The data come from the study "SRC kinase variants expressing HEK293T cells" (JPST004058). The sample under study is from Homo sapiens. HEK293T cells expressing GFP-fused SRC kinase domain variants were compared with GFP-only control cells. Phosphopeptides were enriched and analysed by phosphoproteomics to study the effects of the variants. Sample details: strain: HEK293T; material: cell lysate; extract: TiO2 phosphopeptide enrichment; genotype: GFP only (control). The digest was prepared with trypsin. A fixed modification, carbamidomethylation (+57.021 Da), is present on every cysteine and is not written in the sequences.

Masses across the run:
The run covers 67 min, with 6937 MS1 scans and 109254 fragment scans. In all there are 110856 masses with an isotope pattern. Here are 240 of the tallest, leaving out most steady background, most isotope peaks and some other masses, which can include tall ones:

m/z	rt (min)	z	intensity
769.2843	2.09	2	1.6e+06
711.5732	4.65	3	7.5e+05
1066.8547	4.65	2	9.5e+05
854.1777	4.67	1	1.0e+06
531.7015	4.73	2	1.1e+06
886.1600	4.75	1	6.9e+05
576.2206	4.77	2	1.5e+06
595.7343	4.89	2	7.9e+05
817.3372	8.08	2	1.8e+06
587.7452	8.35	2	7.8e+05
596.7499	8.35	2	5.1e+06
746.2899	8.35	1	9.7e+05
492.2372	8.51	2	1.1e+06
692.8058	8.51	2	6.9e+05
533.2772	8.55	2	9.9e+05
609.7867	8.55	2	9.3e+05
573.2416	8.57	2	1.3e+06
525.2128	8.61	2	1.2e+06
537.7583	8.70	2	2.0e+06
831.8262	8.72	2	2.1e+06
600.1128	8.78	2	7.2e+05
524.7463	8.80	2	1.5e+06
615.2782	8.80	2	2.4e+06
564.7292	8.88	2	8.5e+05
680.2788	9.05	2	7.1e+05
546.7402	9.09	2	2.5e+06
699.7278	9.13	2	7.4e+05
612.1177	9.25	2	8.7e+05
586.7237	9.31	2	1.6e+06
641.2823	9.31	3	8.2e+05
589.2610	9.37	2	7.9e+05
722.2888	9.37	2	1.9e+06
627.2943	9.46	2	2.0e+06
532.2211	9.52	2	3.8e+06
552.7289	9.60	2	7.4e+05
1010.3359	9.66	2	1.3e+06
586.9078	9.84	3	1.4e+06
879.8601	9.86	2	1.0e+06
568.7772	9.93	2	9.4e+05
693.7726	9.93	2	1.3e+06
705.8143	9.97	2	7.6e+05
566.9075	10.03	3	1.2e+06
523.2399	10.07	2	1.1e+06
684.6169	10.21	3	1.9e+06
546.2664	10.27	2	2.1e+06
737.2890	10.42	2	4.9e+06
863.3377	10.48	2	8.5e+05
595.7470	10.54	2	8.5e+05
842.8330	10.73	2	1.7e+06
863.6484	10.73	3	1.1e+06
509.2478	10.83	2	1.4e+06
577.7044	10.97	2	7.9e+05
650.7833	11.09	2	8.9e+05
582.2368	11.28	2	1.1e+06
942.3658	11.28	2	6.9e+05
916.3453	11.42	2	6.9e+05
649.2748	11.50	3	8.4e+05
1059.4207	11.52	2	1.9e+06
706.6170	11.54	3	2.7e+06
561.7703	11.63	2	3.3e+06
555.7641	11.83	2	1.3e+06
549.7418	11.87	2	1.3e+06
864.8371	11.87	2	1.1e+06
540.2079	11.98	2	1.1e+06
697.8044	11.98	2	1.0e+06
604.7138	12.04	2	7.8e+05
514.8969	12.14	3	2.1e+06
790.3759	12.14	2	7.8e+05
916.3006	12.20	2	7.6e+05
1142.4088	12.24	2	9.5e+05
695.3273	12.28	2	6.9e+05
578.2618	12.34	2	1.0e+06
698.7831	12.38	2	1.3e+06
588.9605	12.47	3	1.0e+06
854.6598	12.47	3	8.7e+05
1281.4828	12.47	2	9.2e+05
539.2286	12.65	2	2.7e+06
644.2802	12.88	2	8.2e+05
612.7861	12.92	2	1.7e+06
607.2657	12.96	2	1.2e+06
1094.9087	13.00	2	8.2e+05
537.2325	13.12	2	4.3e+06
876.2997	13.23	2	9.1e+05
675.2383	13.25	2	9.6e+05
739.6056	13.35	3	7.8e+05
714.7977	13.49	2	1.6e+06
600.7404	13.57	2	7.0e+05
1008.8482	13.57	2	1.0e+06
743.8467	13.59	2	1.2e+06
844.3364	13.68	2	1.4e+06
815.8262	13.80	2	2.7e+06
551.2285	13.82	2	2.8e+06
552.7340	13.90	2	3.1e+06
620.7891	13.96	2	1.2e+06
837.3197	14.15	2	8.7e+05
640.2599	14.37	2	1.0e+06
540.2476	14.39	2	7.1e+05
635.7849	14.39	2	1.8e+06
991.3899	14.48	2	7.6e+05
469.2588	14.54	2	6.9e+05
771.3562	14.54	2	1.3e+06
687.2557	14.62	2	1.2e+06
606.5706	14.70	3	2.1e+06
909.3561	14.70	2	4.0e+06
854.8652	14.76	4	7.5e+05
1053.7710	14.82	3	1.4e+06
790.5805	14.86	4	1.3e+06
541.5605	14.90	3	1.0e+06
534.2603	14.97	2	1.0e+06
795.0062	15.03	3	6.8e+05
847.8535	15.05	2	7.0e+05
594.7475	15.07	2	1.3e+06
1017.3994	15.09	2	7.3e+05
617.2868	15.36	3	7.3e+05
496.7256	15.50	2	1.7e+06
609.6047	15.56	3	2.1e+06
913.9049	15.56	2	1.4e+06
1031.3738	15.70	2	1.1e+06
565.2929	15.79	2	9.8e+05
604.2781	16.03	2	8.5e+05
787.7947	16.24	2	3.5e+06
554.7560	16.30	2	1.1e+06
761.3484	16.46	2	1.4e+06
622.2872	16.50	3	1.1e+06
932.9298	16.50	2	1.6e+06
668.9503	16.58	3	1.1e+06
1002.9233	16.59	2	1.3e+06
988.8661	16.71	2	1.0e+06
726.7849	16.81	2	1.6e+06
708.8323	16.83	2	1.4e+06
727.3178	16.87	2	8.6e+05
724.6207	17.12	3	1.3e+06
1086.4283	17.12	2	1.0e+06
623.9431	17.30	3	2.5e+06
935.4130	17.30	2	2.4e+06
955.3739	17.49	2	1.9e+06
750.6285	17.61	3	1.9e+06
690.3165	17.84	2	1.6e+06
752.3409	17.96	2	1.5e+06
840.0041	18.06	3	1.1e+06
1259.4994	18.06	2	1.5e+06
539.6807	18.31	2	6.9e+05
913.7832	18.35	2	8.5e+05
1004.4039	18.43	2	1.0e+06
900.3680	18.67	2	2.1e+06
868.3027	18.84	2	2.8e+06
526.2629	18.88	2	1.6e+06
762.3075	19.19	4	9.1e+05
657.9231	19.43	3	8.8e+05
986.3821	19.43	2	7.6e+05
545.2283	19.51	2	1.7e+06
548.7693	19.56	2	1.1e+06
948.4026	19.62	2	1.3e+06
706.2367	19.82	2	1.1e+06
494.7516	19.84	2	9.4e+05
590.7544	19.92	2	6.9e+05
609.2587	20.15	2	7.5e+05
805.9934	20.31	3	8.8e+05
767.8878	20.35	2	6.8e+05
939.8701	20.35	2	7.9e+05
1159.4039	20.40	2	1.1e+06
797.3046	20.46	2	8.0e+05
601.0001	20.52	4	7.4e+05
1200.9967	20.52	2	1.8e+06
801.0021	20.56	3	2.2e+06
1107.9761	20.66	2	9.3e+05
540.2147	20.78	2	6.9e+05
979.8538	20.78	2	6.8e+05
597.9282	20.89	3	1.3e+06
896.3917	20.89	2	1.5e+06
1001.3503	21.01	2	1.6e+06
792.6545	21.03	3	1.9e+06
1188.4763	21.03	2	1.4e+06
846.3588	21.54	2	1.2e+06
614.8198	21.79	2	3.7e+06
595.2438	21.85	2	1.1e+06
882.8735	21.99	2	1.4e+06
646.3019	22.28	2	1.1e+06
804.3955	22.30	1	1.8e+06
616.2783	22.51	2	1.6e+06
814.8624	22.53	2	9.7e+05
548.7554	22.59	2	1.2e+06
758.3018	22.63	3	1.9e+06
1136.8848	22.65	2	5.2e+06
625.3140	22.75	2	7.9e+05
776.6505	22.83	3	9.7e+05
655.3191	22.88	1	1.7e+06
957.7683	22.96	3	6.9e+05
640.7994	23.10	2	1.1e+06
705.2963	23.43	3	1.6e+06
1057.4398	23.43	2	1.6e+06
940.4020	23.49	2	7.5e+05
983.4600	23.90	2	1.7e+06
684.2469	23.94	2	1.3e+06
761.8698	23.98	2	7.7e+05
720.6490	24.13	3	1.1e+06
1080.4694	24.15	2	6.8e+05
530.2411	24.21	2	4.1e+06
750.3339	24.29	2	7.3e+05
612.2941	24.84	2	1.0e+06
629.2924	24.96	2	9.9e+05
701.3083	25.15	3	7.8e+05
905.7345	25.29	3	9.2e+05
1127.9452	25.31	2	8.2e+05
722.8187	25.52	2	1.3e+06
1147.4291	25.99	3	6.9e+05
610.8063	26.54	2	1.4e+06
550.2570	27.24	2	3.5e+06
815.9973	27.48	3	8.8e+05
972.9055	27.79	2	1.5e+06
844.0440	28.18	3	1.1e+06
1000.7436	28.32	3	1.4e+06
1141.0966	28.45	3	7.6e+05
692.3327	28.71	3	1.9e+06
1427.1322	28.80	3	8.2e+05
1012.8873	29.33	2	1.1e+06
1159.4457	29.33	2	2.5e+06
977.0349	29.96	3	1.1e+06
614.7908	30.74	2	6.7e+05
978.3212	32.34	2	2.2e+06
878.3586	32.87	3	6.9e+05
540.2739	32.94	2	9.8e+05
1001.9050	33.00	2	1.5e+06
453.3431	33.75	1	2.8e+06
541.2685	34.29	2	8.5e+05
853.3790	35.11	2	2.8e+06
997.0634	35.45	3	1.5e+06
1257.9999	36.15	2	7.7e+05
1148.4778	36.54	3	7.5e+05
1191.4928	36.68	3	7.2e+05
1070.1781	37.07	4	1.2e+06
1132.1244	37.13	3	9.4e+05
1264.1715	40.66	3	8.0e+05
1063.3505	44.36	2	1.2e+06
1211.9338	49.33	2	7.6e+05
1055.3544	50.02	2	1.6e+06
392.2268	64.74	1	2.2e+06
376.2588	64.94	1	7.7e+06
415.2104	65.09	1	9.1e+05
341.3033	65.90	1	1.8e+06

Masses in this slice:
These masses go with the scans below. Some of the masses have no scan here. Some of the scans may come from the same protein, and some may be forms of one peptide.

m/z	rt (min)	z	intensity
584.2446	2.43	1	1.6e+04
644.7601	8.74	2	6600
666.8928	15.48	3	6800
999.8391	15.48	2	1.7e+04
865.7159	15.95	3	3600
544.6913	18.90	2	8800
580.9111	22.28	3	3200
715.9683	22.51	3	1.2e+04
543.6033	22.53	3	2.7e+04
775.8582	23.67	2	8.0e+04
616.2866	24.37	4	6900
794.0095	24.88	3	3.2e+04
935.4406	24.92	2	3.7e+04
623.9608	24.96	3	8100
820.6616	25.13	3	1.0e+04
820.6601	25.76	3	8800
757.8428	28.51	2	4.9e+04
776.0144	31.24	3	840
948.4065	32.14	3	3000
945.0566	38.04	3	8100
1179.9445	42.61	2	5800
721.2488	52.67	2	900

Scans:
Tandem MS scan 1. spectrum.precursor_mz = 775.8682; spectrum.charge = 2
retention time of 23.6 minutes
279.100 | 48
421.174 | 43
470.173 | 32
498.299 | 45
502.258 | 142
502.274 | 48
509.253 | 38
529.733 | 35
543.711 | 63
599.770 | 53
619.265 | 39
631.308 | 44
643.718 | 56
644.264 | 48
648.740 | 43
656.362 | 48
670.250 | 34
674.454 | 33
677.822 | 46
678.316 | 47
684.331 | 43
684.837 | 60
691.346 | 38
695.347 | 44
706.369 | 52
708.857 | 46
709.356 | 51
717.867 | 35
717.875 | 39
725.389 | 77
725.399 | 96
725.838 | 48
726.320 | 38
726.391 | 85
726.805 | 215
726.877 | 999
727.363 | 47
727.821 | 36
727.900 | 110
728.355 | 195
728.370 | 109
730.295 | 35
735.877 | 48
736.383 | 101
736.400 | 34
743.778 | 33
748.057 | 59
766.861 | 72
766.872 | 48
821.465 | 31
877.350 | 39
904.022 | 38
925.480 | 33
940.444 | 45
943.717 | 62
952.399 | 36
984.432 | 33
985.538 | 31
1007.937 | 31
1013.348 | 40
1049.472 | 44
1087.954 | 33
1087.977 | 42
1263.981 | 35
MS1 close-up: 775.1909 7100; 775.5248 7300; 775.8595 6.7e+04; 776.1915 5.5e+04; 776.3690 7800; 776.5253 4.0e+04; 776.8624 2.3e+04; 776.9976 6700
Best hit: LRLDTGS(+79.97)PEPETR
Reliability: fairly confident
Fragment annotation: 502.258: y4, 631.308: y5, 728.355: y6, 498.299: b4, 656.362: b6, 1049.472: b9, 877.350: y7-H2O, 725.399: b7-H3PO4, 726.877: p-H3PO4²⁺, 766.861: p-H2O²⁺

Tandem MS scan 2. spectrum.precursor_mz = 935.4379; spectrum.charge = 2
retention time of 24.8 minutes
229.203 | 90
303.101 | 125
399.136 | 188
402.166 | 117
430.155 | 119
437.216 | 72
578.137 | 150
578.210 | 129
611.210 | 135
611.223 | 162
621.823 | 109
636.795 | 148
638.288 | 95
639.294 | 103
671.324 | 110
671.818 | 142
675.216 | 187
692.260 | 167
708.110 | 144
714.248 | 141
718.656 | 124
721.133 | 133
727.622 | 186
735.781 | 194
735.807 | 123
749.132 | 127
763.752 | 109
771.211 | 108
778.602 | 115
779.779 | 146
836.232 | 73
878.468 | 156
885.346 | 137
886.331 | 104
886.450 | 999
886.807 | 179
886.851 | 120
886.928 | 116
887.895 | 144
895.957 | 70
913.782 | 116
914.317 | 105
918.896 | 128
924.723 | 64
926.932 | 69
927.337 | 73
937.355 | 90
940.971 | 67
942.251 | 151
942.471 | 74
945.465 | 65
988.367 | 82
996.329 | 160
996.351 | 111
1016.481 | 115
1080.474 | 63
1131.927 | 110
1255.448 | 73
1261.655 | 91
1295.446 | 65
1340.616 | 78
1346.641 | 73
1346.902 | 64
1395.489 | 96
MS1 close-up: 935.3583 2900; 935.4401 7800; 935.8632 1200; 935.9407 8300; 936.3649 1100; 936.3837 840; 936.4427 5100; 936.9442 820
Best hit: (+42.01)-MEVKPPPGRPQPDS(+79.97)GR
Reliability: fairly confident
Fragment annotation: 399.136: y3, 611.223: y5, 1340.616: y12, 303.101: b2, 402.166: b3, 621.823: b11-NH3²⁺, 886.450: p-H3PO4²⁺, 926.932: p-NH3²⁺

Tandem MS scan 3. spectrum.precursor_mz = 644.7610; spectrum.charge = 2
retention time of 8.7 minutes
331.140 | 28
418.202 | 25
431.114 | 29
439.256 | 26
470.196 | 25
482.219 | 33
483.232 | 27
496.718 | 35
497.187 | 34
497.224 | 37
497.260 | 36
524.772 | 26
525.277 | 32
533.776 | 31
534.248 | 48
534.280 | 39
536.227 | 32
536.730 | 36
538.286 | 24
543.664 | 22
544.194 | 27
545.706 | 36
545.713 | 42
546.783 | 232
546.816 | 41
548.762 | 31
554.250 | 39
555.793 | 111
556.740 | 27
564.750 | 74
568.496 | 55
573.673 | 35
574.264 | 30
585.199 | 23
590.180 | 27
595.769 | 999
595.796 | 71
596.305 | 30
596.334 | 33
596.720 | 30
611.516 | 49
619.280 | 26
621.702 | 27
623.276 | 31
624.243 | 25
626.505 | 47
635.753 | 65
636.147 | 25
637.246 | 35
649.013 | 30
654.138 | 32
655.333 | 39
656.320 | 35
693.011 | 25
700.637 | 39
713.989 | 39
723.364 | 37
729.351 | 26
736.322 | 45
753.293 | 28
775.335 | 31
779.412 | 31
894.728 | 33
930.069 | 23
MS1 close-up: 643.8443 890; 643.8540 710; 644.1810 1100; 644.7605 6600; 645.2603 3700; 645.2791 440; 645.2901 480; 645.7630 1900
Best hit: TPRT(+79.97)PAS(+79.97)QDR
Reliability: tentative
Other possibilities: T(+79.97)PRTPAS(+79.97)QDR [doubtful]
The fragments leave the site open.
Fragment annotation (best match): 418.202: y3, 585.199: y4, 753.293: y6, 545.706: y8²⁺, 536.227: b4, 496.718: y8-H3PO4²⁺, 595.769: p-H3PO4²⁺, 635.753: p-H2O²⁺, 497.224: y8-H3PO4²⁺ isotope

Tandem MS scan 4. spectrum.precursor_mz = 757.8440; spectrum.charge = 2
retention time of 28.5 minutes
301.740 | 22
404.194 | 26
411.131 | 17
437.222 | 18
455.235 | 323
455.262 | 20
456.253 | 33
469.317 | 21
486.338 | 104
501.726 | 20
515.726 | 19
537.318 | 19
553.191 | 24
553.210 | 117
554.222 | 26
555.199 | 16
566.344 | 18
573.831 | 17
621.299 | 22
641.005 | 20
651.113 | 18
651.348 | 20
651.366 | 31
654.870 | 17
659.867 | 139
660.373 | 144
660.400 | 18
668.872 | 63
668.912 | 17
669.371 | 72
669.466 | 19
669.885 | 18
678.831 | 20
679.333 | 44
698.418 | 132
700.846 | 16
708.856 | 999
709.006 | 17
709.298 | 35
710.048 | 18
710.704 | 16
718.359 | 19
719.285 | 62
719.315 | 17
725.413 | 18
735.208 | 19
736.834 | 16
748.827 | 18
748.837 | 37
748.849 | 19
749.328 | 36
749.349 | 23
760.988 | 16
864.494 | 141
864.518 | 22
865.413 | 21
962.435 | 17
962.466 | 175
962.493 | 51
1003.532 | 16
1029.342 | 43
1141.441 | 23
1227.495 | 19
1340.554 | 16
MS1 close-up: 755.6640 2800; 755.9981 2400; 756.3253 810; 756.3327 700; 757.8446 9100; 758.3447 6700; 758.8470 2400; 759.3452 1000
Best hit: SRQT(+79.97)PS(+79.97)PDVVLR
Reliability: leaning
Other possibilities: S(+79.97)RQTPS(+79.97)PDVVLR [doubtful]
The fragments leave the site open.
Fragment annotation (best match): 486.338: y4, 698.418: y6, 865.413: y7, 962.466: y8, 553.210: b4, 1029.342: b8, 1340.554: b11, 864.494: y8-H3PO4, 455.235: b4-H3PO4, 719.285: b6-H3PO4, 708.856: p-H3PO4²⁺, 748.837: p-H2O²⁺, 749.328: p-NH3²⁺

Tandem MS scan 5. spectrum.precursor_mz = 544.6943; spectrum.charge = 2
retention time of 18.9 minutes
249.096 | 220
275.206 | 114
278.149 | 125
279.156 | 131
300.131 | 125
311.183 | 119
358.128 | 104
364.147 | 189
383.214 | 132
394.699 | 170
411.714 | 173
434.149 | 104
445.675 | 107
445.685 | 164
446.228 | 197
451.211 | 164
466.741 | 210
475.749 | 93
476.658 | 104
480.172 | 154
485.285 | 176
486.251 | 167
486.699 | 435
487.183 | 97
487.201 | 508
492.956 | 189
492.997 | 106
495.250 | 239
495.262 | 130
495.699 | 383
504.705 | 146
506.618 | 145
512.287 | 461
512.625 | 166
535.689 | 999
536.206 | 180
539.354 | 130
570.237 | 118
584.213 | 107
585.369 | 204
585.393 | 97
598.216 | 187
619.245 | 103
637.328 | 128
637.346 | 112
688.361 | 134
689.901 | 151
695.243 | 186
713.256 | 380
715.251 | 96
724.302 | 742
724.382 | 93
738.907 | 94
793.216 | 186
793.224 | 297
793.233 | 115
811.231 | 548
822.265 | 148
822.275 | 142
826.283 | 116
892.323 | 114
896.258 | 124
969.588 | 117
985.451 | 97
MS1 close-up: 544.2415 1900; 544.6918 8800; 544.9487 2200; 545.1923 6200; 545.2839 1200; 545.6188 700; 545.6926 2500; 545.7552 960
Best hit: EHDS(+79.97)FDMK
Reliability: confident
Fragment annotation: 278.149: y2, 822.275: y6, 480.172: y7²⁺, 811.231: b6, 724.302: y6-H3PO4, 249.096: b2-H2O, 598.216: b5-H3PO4, 713.256: b6-H3PO4, 793.216: b6-H2O, 495.699: p-H3PO4²⁺, 535.689: p-H2O²⁺

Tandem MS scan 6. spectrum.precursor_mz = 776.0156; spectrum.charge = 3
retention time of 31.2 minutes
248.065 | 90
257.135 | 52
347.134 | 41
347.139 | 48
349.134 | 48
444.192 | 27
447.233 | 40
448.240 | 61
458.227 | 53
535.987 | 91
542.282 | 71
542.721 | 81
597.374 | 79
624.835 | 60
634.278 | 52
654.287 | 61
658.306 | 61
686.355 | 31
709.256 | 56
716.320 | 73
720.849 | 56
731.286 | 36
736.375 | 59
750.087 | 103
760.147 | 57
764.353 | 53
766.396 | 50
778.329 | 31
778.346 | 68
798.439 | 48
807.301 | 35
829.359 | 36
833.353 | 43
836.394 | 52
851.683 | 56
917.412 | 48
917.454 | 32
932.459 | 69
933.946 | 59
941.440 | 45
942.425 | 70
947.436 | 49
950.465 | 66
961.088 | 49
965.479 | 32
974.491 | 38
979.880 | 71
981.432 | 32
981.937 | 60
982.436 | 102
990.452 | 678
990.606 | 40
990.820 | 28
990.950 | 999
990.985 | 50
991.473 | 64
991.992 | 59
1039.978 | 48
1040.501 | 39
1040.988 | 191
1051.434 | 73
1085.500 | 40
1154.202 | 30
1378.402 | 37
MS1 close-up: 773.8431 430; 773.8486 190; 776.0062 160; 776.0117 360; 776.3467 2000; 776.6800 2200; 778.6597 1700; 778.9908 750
Best hit: SCVPLNTNELNS(+79.97)NENIHYK
Reliability: fairly confident
Fragment annotation: 447.233: y3, 917.454: y7, 542.721: y8²⁺, 990.452: y16²⁺, 1039.978: y17²⁺, 248.065: b2, 347.139: b3, 444.192: b4, 836.394: y14-H3PO4²⁺, 941.440: y16-H3PO4²⁺, 981.432: y16-H2O²⁺, 981.937: y16-NH3²⁺, 990.985: y17-H3PO4²⁺, 654.287: b6-NH3, 458.227: int(TNEL), 982.436: y16-NH3²⁺ isotope, 990.950: y16²⁺ isotope

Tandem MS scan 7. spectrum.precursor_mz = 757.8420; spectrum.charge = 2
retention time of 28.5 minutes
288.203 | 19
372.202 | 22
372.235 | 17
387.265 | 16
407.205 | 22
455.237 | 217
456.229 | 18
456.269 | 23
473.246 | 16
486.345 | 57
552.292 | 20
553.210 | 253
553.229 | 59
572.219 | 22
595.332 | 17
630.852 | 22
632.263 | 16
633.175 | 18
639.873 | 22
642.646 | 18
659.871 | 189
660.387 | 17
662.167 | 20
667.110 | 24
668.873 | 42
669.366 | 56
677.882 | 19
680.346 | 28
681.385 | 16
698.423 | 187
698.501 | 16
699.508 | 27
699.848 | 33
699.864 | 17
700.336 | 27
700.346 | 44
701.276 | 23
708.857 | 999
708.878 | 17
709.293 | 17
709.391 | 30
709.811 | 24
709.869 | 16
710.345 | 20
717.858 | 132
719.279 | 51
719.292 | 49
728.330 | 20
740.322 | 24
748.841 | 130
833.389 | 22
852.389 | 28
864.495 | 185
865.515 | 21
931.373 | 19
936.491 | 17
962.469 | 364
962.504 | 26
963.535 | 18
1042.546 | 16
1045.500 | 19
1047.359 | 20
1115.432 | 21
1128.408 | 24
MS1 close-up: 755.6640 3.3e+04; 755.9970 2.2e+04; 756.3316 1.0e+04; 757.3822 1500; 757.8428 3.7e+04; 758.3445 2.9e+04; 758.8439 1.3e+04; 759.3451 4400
Best hit: SRQT(+79.97)PS(+79.97)PDVVLR
Reliability: fairly confident
Fragment annotation: 288.203: y2, 387.265: y3, 486.345: y4, 698.423: y6, 962.469: y8, 372.202: b3, 553.210: b4, 1128.408: b9, 681.385: y6-NH3, 864.495: y8-H3PO4, 1045.500: y9-H3PO4, 455.237: b4-H3PO4, 552.292: b5-H3PO4, 632.263: b5-H2O, 719.292: b6-H3PO4, 931.373: b8-H3PO4, 708.857: p-H3PO4²⁺, 748.841: p-H2O²⁺

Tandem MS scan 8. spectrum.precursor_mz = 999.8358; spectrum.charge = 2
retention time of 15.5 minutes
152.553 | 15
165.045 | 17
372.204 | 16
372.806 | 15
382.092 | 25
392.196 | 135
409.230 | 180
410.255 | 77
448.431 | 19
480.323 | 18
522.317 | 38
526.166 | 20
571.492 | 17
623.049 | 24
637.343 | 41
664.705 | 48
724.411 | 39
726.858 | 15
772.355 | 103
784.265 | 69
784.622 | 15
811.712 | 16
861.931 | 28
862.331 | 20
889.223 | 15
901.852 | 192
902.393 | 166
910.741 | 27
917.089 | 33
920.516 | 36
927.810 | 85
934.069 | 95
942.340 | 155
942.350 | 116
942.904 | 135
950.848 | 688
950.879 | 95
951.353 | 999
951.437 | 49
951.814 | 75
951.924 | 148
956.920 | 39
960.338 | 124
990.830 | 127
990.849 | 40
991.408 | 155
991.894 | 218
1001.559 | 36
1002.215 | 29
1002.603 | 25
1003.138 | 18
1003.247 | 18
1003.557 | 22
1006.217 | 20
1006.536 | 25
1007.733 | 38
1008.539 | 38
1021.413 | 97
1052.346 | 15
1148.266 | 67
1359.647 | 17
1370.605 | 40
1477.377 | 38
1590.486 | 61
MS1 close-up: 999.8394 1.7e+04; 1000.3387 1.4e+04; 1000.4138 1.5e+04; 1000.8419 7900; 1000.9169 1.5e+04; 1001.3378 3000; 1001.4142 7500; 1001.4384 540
Best hit: GSS(+79.97)DGRGSDS(+79.97)ES(+79.97)DLPHR
Reliability: doubtful
Other possibilities: GSSDGRGS(+79.97)DS(+79.97)ES(+79.97)DLPHR [doubtful]
The fragments leave the site open.
Fragment annotation (best match): 409.230: y3, 522.317: y4, 637.343: y5, 927.810: y15²⁺, 784.265: b8, 950.848: p-H3PO4²⁺, 990.830: p-H2O²⁺, 951.353: p-H3PO4²⁺ isotope

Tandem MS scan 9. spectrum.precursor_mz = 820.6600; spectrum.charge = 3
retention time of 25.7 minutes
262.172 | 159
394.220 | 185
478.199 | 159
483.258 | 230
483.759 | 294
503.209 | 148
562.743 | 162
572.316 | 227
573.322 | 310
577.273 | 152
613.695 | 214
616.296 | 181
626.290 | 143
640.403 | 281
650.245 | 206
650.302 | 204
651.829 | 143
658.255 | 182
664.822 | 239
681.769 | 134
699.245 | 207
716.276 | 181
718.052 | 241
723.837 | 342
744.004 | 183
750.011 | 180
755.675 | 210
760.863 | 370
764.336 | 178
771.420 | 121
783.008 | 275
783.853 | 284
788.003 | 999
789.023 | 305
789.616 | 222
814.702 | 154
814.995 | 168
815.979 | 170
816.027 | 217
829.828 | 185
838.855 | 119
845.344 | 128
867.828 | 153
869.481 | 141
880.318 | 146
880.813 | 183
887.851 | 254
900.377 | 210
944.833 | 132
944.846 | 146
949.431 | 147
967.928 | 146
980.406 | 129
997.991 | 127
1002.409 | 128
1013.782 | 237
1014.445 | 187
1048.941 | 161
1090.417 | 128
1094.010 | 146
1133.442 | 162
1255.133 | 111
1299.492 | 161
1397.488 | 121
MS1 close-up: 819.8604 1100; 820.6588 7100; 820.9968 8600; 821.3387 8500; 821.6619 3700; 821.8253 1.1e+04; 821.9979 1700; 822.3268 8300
Best hit: not identified

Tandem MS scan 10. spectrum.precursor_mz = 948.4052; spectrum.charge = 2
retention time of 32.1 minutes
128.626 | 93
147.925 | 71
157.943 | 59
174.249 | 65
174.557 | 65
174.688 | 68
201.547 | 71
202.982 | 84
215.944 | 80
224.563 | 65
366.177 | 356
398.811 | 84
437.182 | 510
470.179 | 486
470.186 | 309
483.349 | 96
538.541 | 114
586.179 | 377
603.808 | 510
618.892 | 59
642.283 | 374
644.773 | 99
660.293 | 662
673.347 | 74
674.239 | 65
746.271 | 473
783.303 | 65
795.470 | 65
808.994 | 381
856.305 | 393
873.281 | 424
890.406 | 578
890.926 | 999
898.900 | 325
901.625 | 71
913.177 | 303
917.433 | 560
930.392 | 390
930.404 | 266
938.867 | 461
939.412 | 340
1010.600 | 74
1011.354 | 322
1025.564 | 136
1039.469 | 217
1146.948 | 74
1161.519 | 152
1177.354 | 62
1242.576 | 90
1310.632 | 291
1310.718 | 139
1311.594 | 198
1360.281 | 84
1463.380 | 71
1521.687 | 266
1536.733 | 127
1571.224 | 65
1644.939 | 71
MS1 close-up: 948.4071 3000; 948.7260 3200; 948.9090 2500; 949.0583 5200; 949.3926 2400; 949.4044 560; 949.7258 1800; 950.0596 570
Best hit: SSSGGGGGLLLHASEPES(+79.97)SS
Reliability: doubtful
Other possibilities: SSSGGGGGLLLHASEPESSS(+79.97) [doubtful]; SSSGGGGGLLLHASEPESS(+79.97)S [doubtful]
The fragments leave the site open.
Fragment annotation (best match): 586.179: y5, 873.281: y8, 660.293: b9, 1310.632: b15, 1536.733: b17, 642.283: b9-H2O, 939.412: p-H2O²⁺

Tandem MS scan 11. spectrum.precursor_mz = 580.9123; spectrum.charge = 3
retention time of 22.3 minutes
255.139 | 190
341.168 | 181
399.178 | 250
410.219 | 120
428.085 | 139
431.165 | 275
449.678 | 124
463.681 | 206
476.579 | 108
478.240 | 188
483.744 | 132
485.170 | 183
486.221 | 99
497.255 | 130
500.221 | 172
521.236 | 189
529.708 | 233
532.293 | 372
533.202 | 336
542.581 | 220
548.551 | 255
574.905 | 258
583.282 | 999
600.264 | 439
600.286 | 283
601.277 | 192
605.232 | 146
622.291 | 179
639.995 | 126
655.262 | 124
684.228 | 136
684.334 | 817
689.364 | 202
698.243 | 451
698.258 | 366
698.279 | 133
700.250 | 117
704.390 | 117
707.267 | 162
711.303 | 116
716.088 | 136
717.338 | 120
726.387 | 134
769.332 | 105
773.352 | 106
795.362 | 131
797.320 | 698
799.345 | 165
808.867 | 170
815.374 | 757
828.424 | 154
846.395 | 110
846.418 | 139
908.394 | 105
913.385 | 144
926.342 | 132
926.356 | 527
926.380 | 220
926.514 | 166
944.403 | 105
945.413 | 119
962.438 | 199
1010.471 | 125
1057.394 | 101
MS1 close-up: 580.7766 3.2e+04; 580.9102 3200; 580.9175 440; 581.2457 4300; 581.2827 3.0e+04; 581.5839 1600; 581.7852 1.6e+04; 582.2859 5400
Best hit: SRAS(+79.97)TDVEMTSSAYR
Reliability: tentative
Other possibilities: S(+79.97)RASTDVEMTSSAYR [doubtful]; SRAST(+79.97)DVEMTSSAYR [doubtful]
The fragments leave the site open.
Fragment annotation (best match): 583.282: y5, 684.334: y6, 815.374: y7, 944.403: y8, 698.243: b6, 797.320: b7, 926.356: b8, 463.681: b8²⁺, 1057.394: b9, 478.240: y4-H2O, 399.178: y7-H2O²⁺, 926.380: y8-H2O, 600.264: b6-H3PO4, 574.905: p-H2O³⁺, 945.413: y8 isotope

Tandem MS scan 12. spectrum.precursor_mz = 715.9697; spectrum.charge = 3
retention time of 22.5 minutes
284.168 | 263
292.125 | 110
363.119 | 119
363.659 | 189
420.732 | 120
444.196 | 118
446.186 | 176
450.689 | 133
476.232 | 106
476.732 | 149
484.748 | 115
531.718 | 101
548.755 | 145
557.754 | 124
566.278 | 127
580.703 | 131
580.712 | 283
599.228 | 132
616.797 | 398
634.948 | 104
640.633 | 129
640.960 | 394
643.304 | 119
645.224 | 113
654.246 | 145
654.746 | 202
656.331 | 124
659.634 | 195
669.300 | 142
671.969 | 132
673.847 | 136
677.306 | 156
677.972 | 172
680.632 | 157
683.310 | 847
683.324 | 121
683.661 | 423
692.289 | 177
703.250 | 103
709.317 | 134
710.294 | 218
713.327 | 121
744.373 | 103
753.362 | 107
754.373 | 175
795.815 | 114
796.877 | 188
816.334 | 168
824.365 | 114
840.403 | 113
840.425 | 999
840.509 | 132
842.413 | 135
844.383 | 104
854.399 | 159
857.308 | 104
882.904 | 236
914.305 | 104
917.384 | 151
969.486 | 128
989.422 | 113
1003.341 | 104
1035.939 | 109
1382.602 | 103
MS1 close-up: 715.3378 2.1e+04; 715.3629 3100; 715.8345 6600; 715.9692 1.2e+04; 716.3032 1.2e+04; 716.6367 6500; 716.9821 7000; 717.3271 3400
Best hit: AGSS(+79.97)GNSCITYQPSVSGEHK
Reliability: tentative
Other possibilities: AGS(+79.97)SGNSCITYQPSVSGEHK [tentative]
The fragments leave the site open.
Fragment annotation (best match): 284.168: y2, 656.331: y6, 840.425: y8, 484.748: y9²⁺, 566.278: y10²⁺, 616.797: y11²⁺, 753.362: y13²⁺, 796.877: y14²⁺, 692.289: y19³⁺, 914.305: b9, 476.232: y9-NH3²⁺, 557.754: y10-NH3²⁺, 703.250: b8-H3PO4, 816.334: b9-H3PO4, 917.384: b10-H3PO4, 683.310: p-H3PO4³⁺, 710.294: p-NH3³⁺

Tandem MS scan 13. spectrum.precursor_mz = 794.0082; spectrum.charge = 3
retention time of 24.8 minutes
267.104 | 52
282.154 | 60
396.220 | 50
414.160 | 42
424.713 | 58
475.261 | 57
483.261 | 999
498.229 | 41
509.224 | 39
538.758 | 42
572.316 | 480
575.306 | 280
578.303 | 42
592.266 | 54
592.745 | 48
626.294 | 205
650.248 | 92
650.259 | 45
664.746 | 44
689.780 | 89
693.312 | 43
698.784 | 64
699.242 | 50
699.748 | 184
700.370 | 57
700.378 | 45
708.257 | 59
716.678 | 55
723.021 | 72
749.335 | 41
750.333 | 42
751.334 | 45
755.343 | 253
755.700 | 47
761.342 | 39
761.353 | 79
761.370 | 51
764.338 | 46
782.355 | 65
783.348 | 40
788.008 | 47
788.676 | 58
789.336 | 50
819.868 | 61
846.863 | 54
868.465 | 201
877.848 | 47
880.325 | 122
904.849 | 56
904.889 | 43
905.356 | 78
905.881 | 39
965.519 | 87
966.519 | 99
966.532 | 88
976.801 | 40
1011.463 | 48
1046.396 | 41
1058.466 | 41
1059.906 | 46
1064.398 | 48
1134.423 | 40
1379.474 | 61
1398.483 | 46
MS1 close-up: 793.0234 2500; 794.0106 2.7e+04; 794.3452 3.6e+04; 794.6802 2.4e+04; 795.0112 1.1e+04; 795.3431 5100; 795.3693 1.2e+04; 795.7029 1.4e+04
Best hit: EHYPVSS(+79.97)PSS(+79.97)PSPPAQPGGVSR
Reliability: tentative
Other possibilities: EHYPVS(+79.97)SPSS(+79.97)PSPPAQPGGVSR [doubtful]; EHYPVSS(+79.97)PS(+79.97)SPSPPAQPGGVSR [doubtful]; EHYPVS(+79.97)SPS(+79.97)SPSPPAQPGGVSR [doubtful]
The fragments leave the site open.
Fragment annotation (best match): 475.261: y5, 572.316: y6, 700.370: y7, 868.465: y9, 965.519: y10, 483.261: y10²⁺, 575.306: y12²⁺, 877.848: y17²⁺, 267.104: b2, 626.294: b5, 880.325: b7, 1064.398: b9, 664.746: b11²⁺, 708.257: b12²⁺, 904.849: b16²⁺, 693.312: y14-H2O²⁺, 509.224: b4-H2O, 782.355: b7-H3PO4, 1046.396: b9-H2O, 699.242: b12-H2O²⁺, 761.342: p-H3PO4³⁺, 788.008: p-H2O³⁺, 905.356: b16²⁺ isotope, 966.519: y10 isotope

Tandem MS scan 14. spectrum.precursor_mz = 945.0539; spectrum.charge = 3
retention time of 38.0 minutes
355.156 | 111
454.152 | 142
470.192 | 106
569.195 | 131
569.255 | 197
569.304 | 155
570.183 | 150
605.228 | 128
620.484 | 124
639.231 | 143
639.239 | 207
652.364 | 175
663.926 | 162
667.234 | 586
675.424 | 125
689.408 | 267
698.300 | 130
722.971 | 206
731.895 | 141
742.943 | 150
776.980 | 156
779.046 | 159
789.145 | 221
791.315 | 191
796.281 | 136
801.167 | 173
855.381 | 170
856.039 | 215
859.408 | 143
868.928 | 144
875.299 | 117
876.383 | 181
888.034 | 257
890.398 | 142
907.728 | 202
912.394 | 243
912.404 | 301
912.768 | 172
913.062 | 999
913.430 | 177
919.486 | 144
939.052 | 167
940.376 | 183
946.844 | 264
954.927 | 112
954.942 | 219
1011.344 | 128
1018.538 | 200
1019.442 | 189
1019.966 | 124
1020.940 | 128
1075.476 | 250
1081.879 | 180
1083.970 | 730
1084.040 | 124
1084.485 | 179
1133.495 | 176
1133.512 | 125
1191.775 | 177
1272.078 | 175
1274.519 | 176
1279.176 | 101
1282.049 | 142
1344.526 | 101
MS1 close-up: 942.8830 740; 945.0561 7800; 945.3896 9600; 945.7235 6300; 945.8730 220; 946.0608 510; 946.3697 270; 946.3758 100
Best hit: GDLS(+79.97)DVEEEEEEEMDVDEATGAVKK
Reliability: fairly confident
Fragment annotation: 890.398: y16²⁺, 954.927: y17²⁺, 1019.442: y18²⁺, 1083.970: y19²⁺, 1133.495: y20²⁺, 1274.519: y22²⁺, 667.234: b6, 796.281: b7, 1282.049: y23-H3PO4²⁺, 355.156: b4-H3PO4, 470.192: b5-H3PO4, 569.255: b6-H3PO4, 698.300: b7-H3PO4, 639.239: a6, 912.394: p-H3PO4³⁺, 939.052: p-H2O³⁺

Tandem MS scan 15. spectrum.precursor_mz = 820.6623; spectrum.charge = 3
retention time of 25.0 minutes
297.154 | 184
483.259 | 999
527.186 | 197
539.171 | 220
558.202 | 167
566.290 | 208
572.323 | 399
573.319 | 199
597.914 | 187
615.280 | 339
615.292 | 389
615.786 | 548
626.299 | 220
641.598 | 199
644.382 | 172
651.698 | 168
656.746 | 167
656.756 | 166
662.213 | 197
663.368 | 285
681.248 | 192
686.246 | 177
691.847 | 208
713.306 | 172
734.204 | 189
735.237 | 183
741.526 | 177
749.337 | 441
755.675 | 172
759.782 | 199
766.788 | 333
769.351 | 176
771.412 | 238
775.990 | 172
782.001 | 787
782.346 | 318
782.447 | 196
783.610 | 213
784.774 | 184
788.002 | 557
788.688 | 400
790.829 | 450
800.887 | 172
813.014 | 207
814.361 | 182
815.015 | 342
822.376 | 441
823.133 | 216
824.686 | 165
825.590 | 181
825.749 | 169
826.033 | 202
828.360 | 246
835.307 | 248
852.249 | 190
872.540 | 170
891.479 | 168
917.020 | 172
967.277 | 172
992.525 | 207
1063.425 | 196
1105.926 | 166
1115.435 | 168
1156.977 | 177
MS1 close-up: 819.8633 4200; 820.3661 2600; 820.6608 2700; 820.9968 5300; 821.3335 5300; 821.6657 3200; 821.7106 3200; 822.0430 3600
Best hit: EHYPVSS(+79.97)PSS(+79.97)PS(+79.97)PPAQPGGVSR
Reliability: doubtful
Other possibilities: EHYPVS(+79.97)SPSS(+79.97)PS(+79.97)PPAQPGGVSR [doubtful]
The fragments leave the site open.
Fragment annotation (best match): 572.323: y6, 771.412: y8, 483.259: y10²⁺, 615.292: y12²⁺, 790.829: y15²⁺, 626.299: b5, 566.290: y12-H3PO4²⁺, 1156.977: y21-H2O²⁺, 782.346: b7-H3PO4, 788.002: p-H3PO4³⁺

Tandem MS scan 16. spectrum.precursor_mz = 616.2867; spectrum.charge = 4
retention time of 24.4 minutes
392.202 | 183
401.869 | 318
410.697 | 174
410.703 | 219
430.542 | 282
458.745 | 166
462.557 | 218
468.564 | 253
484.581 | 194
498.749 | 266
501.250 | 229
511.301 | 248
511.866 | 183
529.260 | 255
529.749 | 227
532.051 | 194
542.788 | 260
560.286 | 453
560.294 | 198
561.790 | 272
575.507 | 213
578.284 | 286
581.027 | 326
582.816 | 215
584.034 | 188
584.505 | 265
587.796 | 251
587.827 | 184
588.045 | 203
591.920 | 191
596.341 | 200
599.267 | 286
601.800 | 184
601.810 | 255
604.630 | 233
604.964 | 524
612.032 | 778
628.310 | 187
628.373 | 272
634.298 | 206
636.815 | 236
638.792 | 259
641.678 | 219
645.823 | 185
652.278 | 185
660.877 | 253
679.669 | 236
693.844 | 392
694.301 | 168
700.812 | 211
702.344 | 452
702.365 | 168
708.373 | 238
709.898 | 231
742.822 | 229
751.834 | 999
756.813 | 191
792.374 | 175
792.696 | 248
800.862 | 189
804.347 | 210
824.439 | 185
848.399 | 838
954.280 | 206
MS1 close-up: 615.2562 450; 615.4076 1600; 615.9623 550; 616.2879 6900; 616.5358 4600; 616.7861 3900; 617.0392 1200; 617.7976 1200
Best hit: SGTT(+79.97)PKPVINST(+79.97)PGRT(+79.97)PLRDK
Reliability: doubtful
Other possibilities: S(+79.97)GTTPKPVINST(+79.97)PGRT(+79.97)PLRDK [doubtful]
The fragments leave the site open.
Fragment annotation (best match): 628.373: y5, 560.286: y9²⁺, 694.301: y11²⁺, 792.374: y20³⁺, 652.278: b6, 848.399: b8, 511.301: y9-H3PO4²⁺, 601.810: y10-H3PO4²⁺, 702.344: y12-H3PO4²⁺, 742.822: y12-NH3²⁺, 529.260: b10-H2O²⁺, 529.749: b10-NH3²⁺, 612.032: p-NH3⁴⁺

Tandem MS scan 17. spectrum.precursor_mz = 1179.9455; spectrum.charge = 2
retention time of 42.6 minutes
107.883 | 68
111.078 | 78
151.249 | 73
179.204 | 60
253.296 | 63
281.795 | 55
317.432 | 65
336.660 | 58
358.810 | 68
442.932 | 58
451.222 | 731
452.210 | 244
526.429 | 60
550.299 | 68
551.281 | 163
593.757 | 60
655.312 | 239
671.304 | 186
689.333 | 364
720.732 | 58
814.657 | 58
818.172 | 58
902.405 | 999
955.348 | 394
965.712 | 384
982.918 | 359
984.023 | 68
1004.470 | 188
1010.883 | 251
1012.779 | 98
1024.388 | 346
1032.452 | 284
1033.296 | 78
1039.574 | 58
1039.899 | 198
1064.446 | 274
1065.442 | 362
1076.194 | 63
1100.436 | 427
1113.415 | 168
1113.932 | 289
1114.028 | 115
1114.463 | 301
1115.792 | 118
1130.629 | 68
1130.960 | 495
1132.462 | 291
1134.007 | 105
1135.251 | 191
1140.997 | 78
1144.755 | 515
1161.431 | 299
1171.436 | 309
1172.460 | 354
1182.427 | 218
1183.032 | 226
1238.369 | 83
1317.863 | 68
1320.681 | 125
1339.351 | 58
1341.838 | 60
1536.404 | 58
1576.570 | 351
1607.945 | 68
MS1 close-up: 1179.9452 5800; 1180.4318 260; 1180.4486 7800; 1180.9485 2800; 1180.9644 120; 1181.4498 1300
Best hit: VEAKEESEES(+79.97)DEDM(+15.99)GFGLFD
Reliability: fairly confident
Other possibilities: VEAKEES(+79.97)EESDEDM(+15.99)GFGLFD [doubtful]
The fragments leave the site open.
Fragment annotation (best match): 451.222: y4, 655.312: y6, 1161.431: y10, 902.405: b8, 1039.899: b18²⁺, 1113.415: b19²⁺, 1064.446: b19-H3PO4²⁺, 1130.960: p-H3PO4²⁺, 1171.436: p-NH3²⁺

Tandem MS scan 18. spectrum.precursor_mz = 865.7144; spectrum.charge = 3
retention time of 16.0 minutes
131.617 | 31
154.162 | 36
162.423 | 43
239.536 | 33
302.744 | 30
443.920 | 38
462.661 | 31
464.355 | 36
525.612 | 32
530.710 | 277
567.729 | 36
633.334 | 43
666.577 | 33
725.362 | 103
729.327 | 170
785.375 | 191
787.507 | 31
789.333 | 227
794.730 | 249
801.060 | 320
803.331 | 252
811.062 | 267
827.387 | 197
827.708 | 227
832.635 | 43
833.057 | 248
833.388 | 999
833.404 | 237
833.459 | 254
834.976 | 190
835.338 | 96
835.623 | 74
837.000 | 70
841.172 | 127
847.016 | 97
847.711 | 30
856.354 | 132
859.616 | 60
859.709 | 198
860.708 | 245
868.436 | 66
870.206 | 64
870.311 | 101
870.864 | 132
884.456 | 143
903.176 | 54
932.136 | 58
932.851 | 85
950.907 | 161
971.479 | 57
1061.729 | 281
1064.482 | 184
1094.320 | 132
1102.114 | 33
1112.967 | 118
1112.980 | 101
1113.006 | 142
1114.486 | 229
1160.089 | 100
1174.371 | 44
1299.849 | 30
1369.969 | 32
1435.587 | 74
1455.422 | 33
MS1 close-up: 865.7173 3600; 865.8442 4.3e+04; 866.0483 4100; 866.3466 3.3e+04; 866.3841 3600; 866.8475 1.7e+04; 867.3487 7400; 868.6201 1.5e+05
Best hit: NEKPTQSVSS(+79.97)PEATSGSTGS(+79.97)VEKK
Reliability: doubtful
Other possibilities: NEKPTQSVSS(+79.97)PEATS(+79.97)GSTGSVEKK [doubtful]; NEKPTQSVSS(+79.97)PEATSGS(+79.97)TGSVEKK [doubtful]; NEKPTQSVSS(+79.97)PEATSGST(+79.97)GSVEKK [doubtful]
The fragments leave the site open.
Fragment annotation (best match): 729.327: y14²⁺, 856.354: y16²⁺, 785.375: b7, 884.456: b8, 971.479: b9, 1435.587: b13, 803.331: b15-H2O²⁺, 833.057: p-H3PO4³⁺, 859.709: p-H2O³⁺

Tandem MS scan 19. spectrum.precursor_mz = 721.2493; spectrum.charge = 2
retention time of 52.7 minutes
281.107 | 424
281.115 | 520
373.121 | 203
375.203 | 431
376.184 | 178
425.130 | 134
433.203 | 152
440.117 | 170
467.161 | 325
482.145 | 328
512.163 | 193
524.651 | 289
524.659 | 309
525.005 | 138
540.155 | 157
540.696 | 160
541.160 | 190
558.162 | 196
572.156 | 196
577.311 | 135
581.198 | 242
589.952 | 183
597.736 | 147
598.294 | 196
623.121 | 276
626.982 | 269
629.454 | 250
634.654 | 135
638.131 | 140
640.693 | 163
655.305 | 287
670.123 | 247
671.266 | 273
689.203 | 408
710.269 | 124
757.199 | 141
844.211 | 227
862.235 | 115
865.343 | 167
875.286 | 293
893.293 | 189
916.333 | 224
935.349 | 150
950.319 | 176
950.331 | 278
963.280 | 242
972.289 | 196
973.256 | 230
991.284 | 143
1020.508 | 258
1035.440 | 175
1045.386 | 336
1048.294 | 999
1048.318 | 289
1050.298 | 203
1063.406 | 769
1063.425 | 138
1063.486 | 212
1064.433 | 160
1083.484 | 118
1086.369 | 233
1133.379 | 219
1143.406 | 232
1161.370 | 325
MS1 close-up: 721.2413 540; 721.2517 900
Best hit: ES(+79.97)DEDMGFGLFD
Reliability: confident
Fragment annotation: 281.115: y2, 598.294: y5, 655.305: y6, 844.211: b7, 991.284: b8, 1048.294: b9, 1161.370: b10, 376.184: y3-H2O, 433.203: y4-H2O, 558.162: b5-H3PO4, 638.131: b5-H2O, 689.203: b6-H3PO4, 893.293: b8-H3PO4, 973.256: b8-H2O, 950.319: b9-H3PO4, 1063.406: b10-H3PO4, 963.280: a8, 375.203: int(GFGL)

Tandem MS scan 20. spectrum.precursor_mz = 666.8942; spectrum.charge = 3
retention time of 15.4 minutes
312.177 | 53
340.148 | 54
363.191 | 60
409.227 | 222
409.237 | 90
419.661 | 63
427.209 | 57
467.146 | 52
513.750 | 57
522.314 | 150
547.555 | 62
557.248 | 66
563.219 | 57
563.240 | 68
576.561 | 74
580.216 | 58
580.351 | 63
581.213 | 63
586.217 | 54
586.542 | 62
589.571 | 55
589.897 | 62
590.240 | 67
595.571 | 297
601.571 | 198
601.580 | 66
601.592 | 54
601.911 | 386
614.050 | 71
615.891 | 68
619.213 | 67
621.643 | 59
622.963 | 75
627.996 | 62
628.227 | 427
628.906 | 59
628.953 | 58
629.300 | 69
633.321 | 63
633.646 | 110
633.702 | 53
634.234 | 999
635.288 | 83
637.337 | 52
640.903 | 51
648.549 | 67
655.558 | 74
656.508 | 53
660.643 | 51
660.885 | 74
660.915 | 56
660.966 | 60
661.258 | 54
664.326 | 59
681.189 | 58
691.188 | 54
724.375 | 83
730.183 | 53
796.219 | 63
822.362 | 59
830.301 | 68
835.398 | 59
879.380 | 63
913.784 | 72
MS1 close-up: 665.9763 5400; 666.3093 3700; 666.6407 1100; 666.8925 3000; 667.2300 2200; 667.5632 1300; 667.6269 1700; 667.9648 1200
Best hit: GSS(+79.97)DGRGS(+79.97)DS(+79.97)ESDLPHR
Reliability: doubtful
Other possibilities: GS(+79.97)S(+79.97)DGRGS(+79.97)DSESDLPHR [doubtful]; GS(+79.97)S(+79.97)DGRGSDS(+79.97)ESDLPHR [doubtful]; GS(+79.97)SDGRGS(+79.97)DS(+79.97)ESDLPHR [doubtful]
The fragments leave the site open.
Fragment annotation (best match): 312.177: y2, 409.227: y3, 522.314: y4, 637.337: y5, 724.375: y6, 427.209: y7²⁺, 835.398: y7-H2O, 730.183: b13-H2O²⁺, 634.234: p-H3PO4³⁺, 660.885: p-H2O³⁺

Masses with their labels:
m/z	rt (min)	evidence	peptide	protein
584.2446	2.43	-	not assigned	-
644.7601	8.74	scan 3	TPRT(+79.97)PAS(+79.97)QDR (site uncertain)	CDC5L
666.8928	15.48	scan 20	GSS(+79.97)DGRGS(+79.97)DS(+79.97)ESDLPHR (only a guess)	LIMCH1, if the peptide is right
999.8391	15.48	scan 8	GSS(+79.97)DGRGSDS(+79.97)ES(+79.97)DLPHR (only a guess)	LIMCH1, if the peptide is right
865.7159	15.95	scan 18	NEKPTQSVSS(+79.97)PEATSGSTGS(+79.97)VEKK (only a guess)	NSD3, if the peptide is right
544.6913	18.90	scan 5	EHDS(+79.97)FDMK	THADA
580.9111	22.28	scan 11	SRAS(+79.97)TDVEMTSSAYR (site uncertain)	NSD3
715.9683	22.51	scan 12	AGSS(+79.97)GNSCITYQPSVSGEHK (site uncertain)	PIP5K1A
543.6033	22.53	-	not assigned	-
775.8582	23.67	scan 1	LRLDTGS(+79.97)PEPETR	ICE1
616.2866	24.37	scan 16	SGTT(+79.97)PKPVINST(+79.97)PGRT(+79.97)PLRDK (only a guess)	CDC5L, if the peptide is right
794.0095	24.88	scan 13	EHYPVSS(+79.97)PSS(+79.97)PSPPAQPGGVSR (site uncertain)	ANKRD17
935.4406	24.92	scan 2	(+42.01)-MEVKPPPGRPQPDS(+79.97)GR	HNRNPA3
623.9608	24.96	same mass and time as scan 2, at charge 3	(+42.01)-MEVKPPPGRPQPDS(+79.97)GR	HNRNPA3
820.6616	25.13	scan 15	EHYPVSS(+79.97)PSS(+79.97)PS(+79.97)PPAQPGGVSR (only a guess)	ANKRD17, if the peptide is right
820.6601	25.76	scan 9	not assigned	-
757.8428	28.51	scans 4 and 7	SRQT(+79.97)PS(+79.97)PDVVLR	LIMCH1
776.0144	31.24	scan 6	SCVPLNTNELNS(+79.97)NENIHYK	CAMSAP2
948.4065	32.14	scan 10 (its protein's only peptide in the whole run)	SSSGGGGGLLLHASEPES(+79.97)SS (only a guess)	NKX6-1, if the peptide is right (rests on one peptide)
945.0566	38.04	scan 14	GDLS(+79.97)DVEEEEEEEMDVDEATGAVKK	SIN3A
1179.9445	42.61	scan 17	VEAKEESEES(+79.97)DEDM(+15.99)GFGLFD (site uncertain)	RPLP0P6 (or a close relative)
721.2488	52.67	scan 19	ES(+79.97)DEDMGFGLFD	RPLP0P6 (or a close relative)

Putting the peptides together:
- Scans 17 and 19: 2 peptides of Putative ribosomal protein uL10-like (RPLP0P6, Q8NHW5). These scans cover residues 298-317 of its 317 residues. Each could also come from a close relative.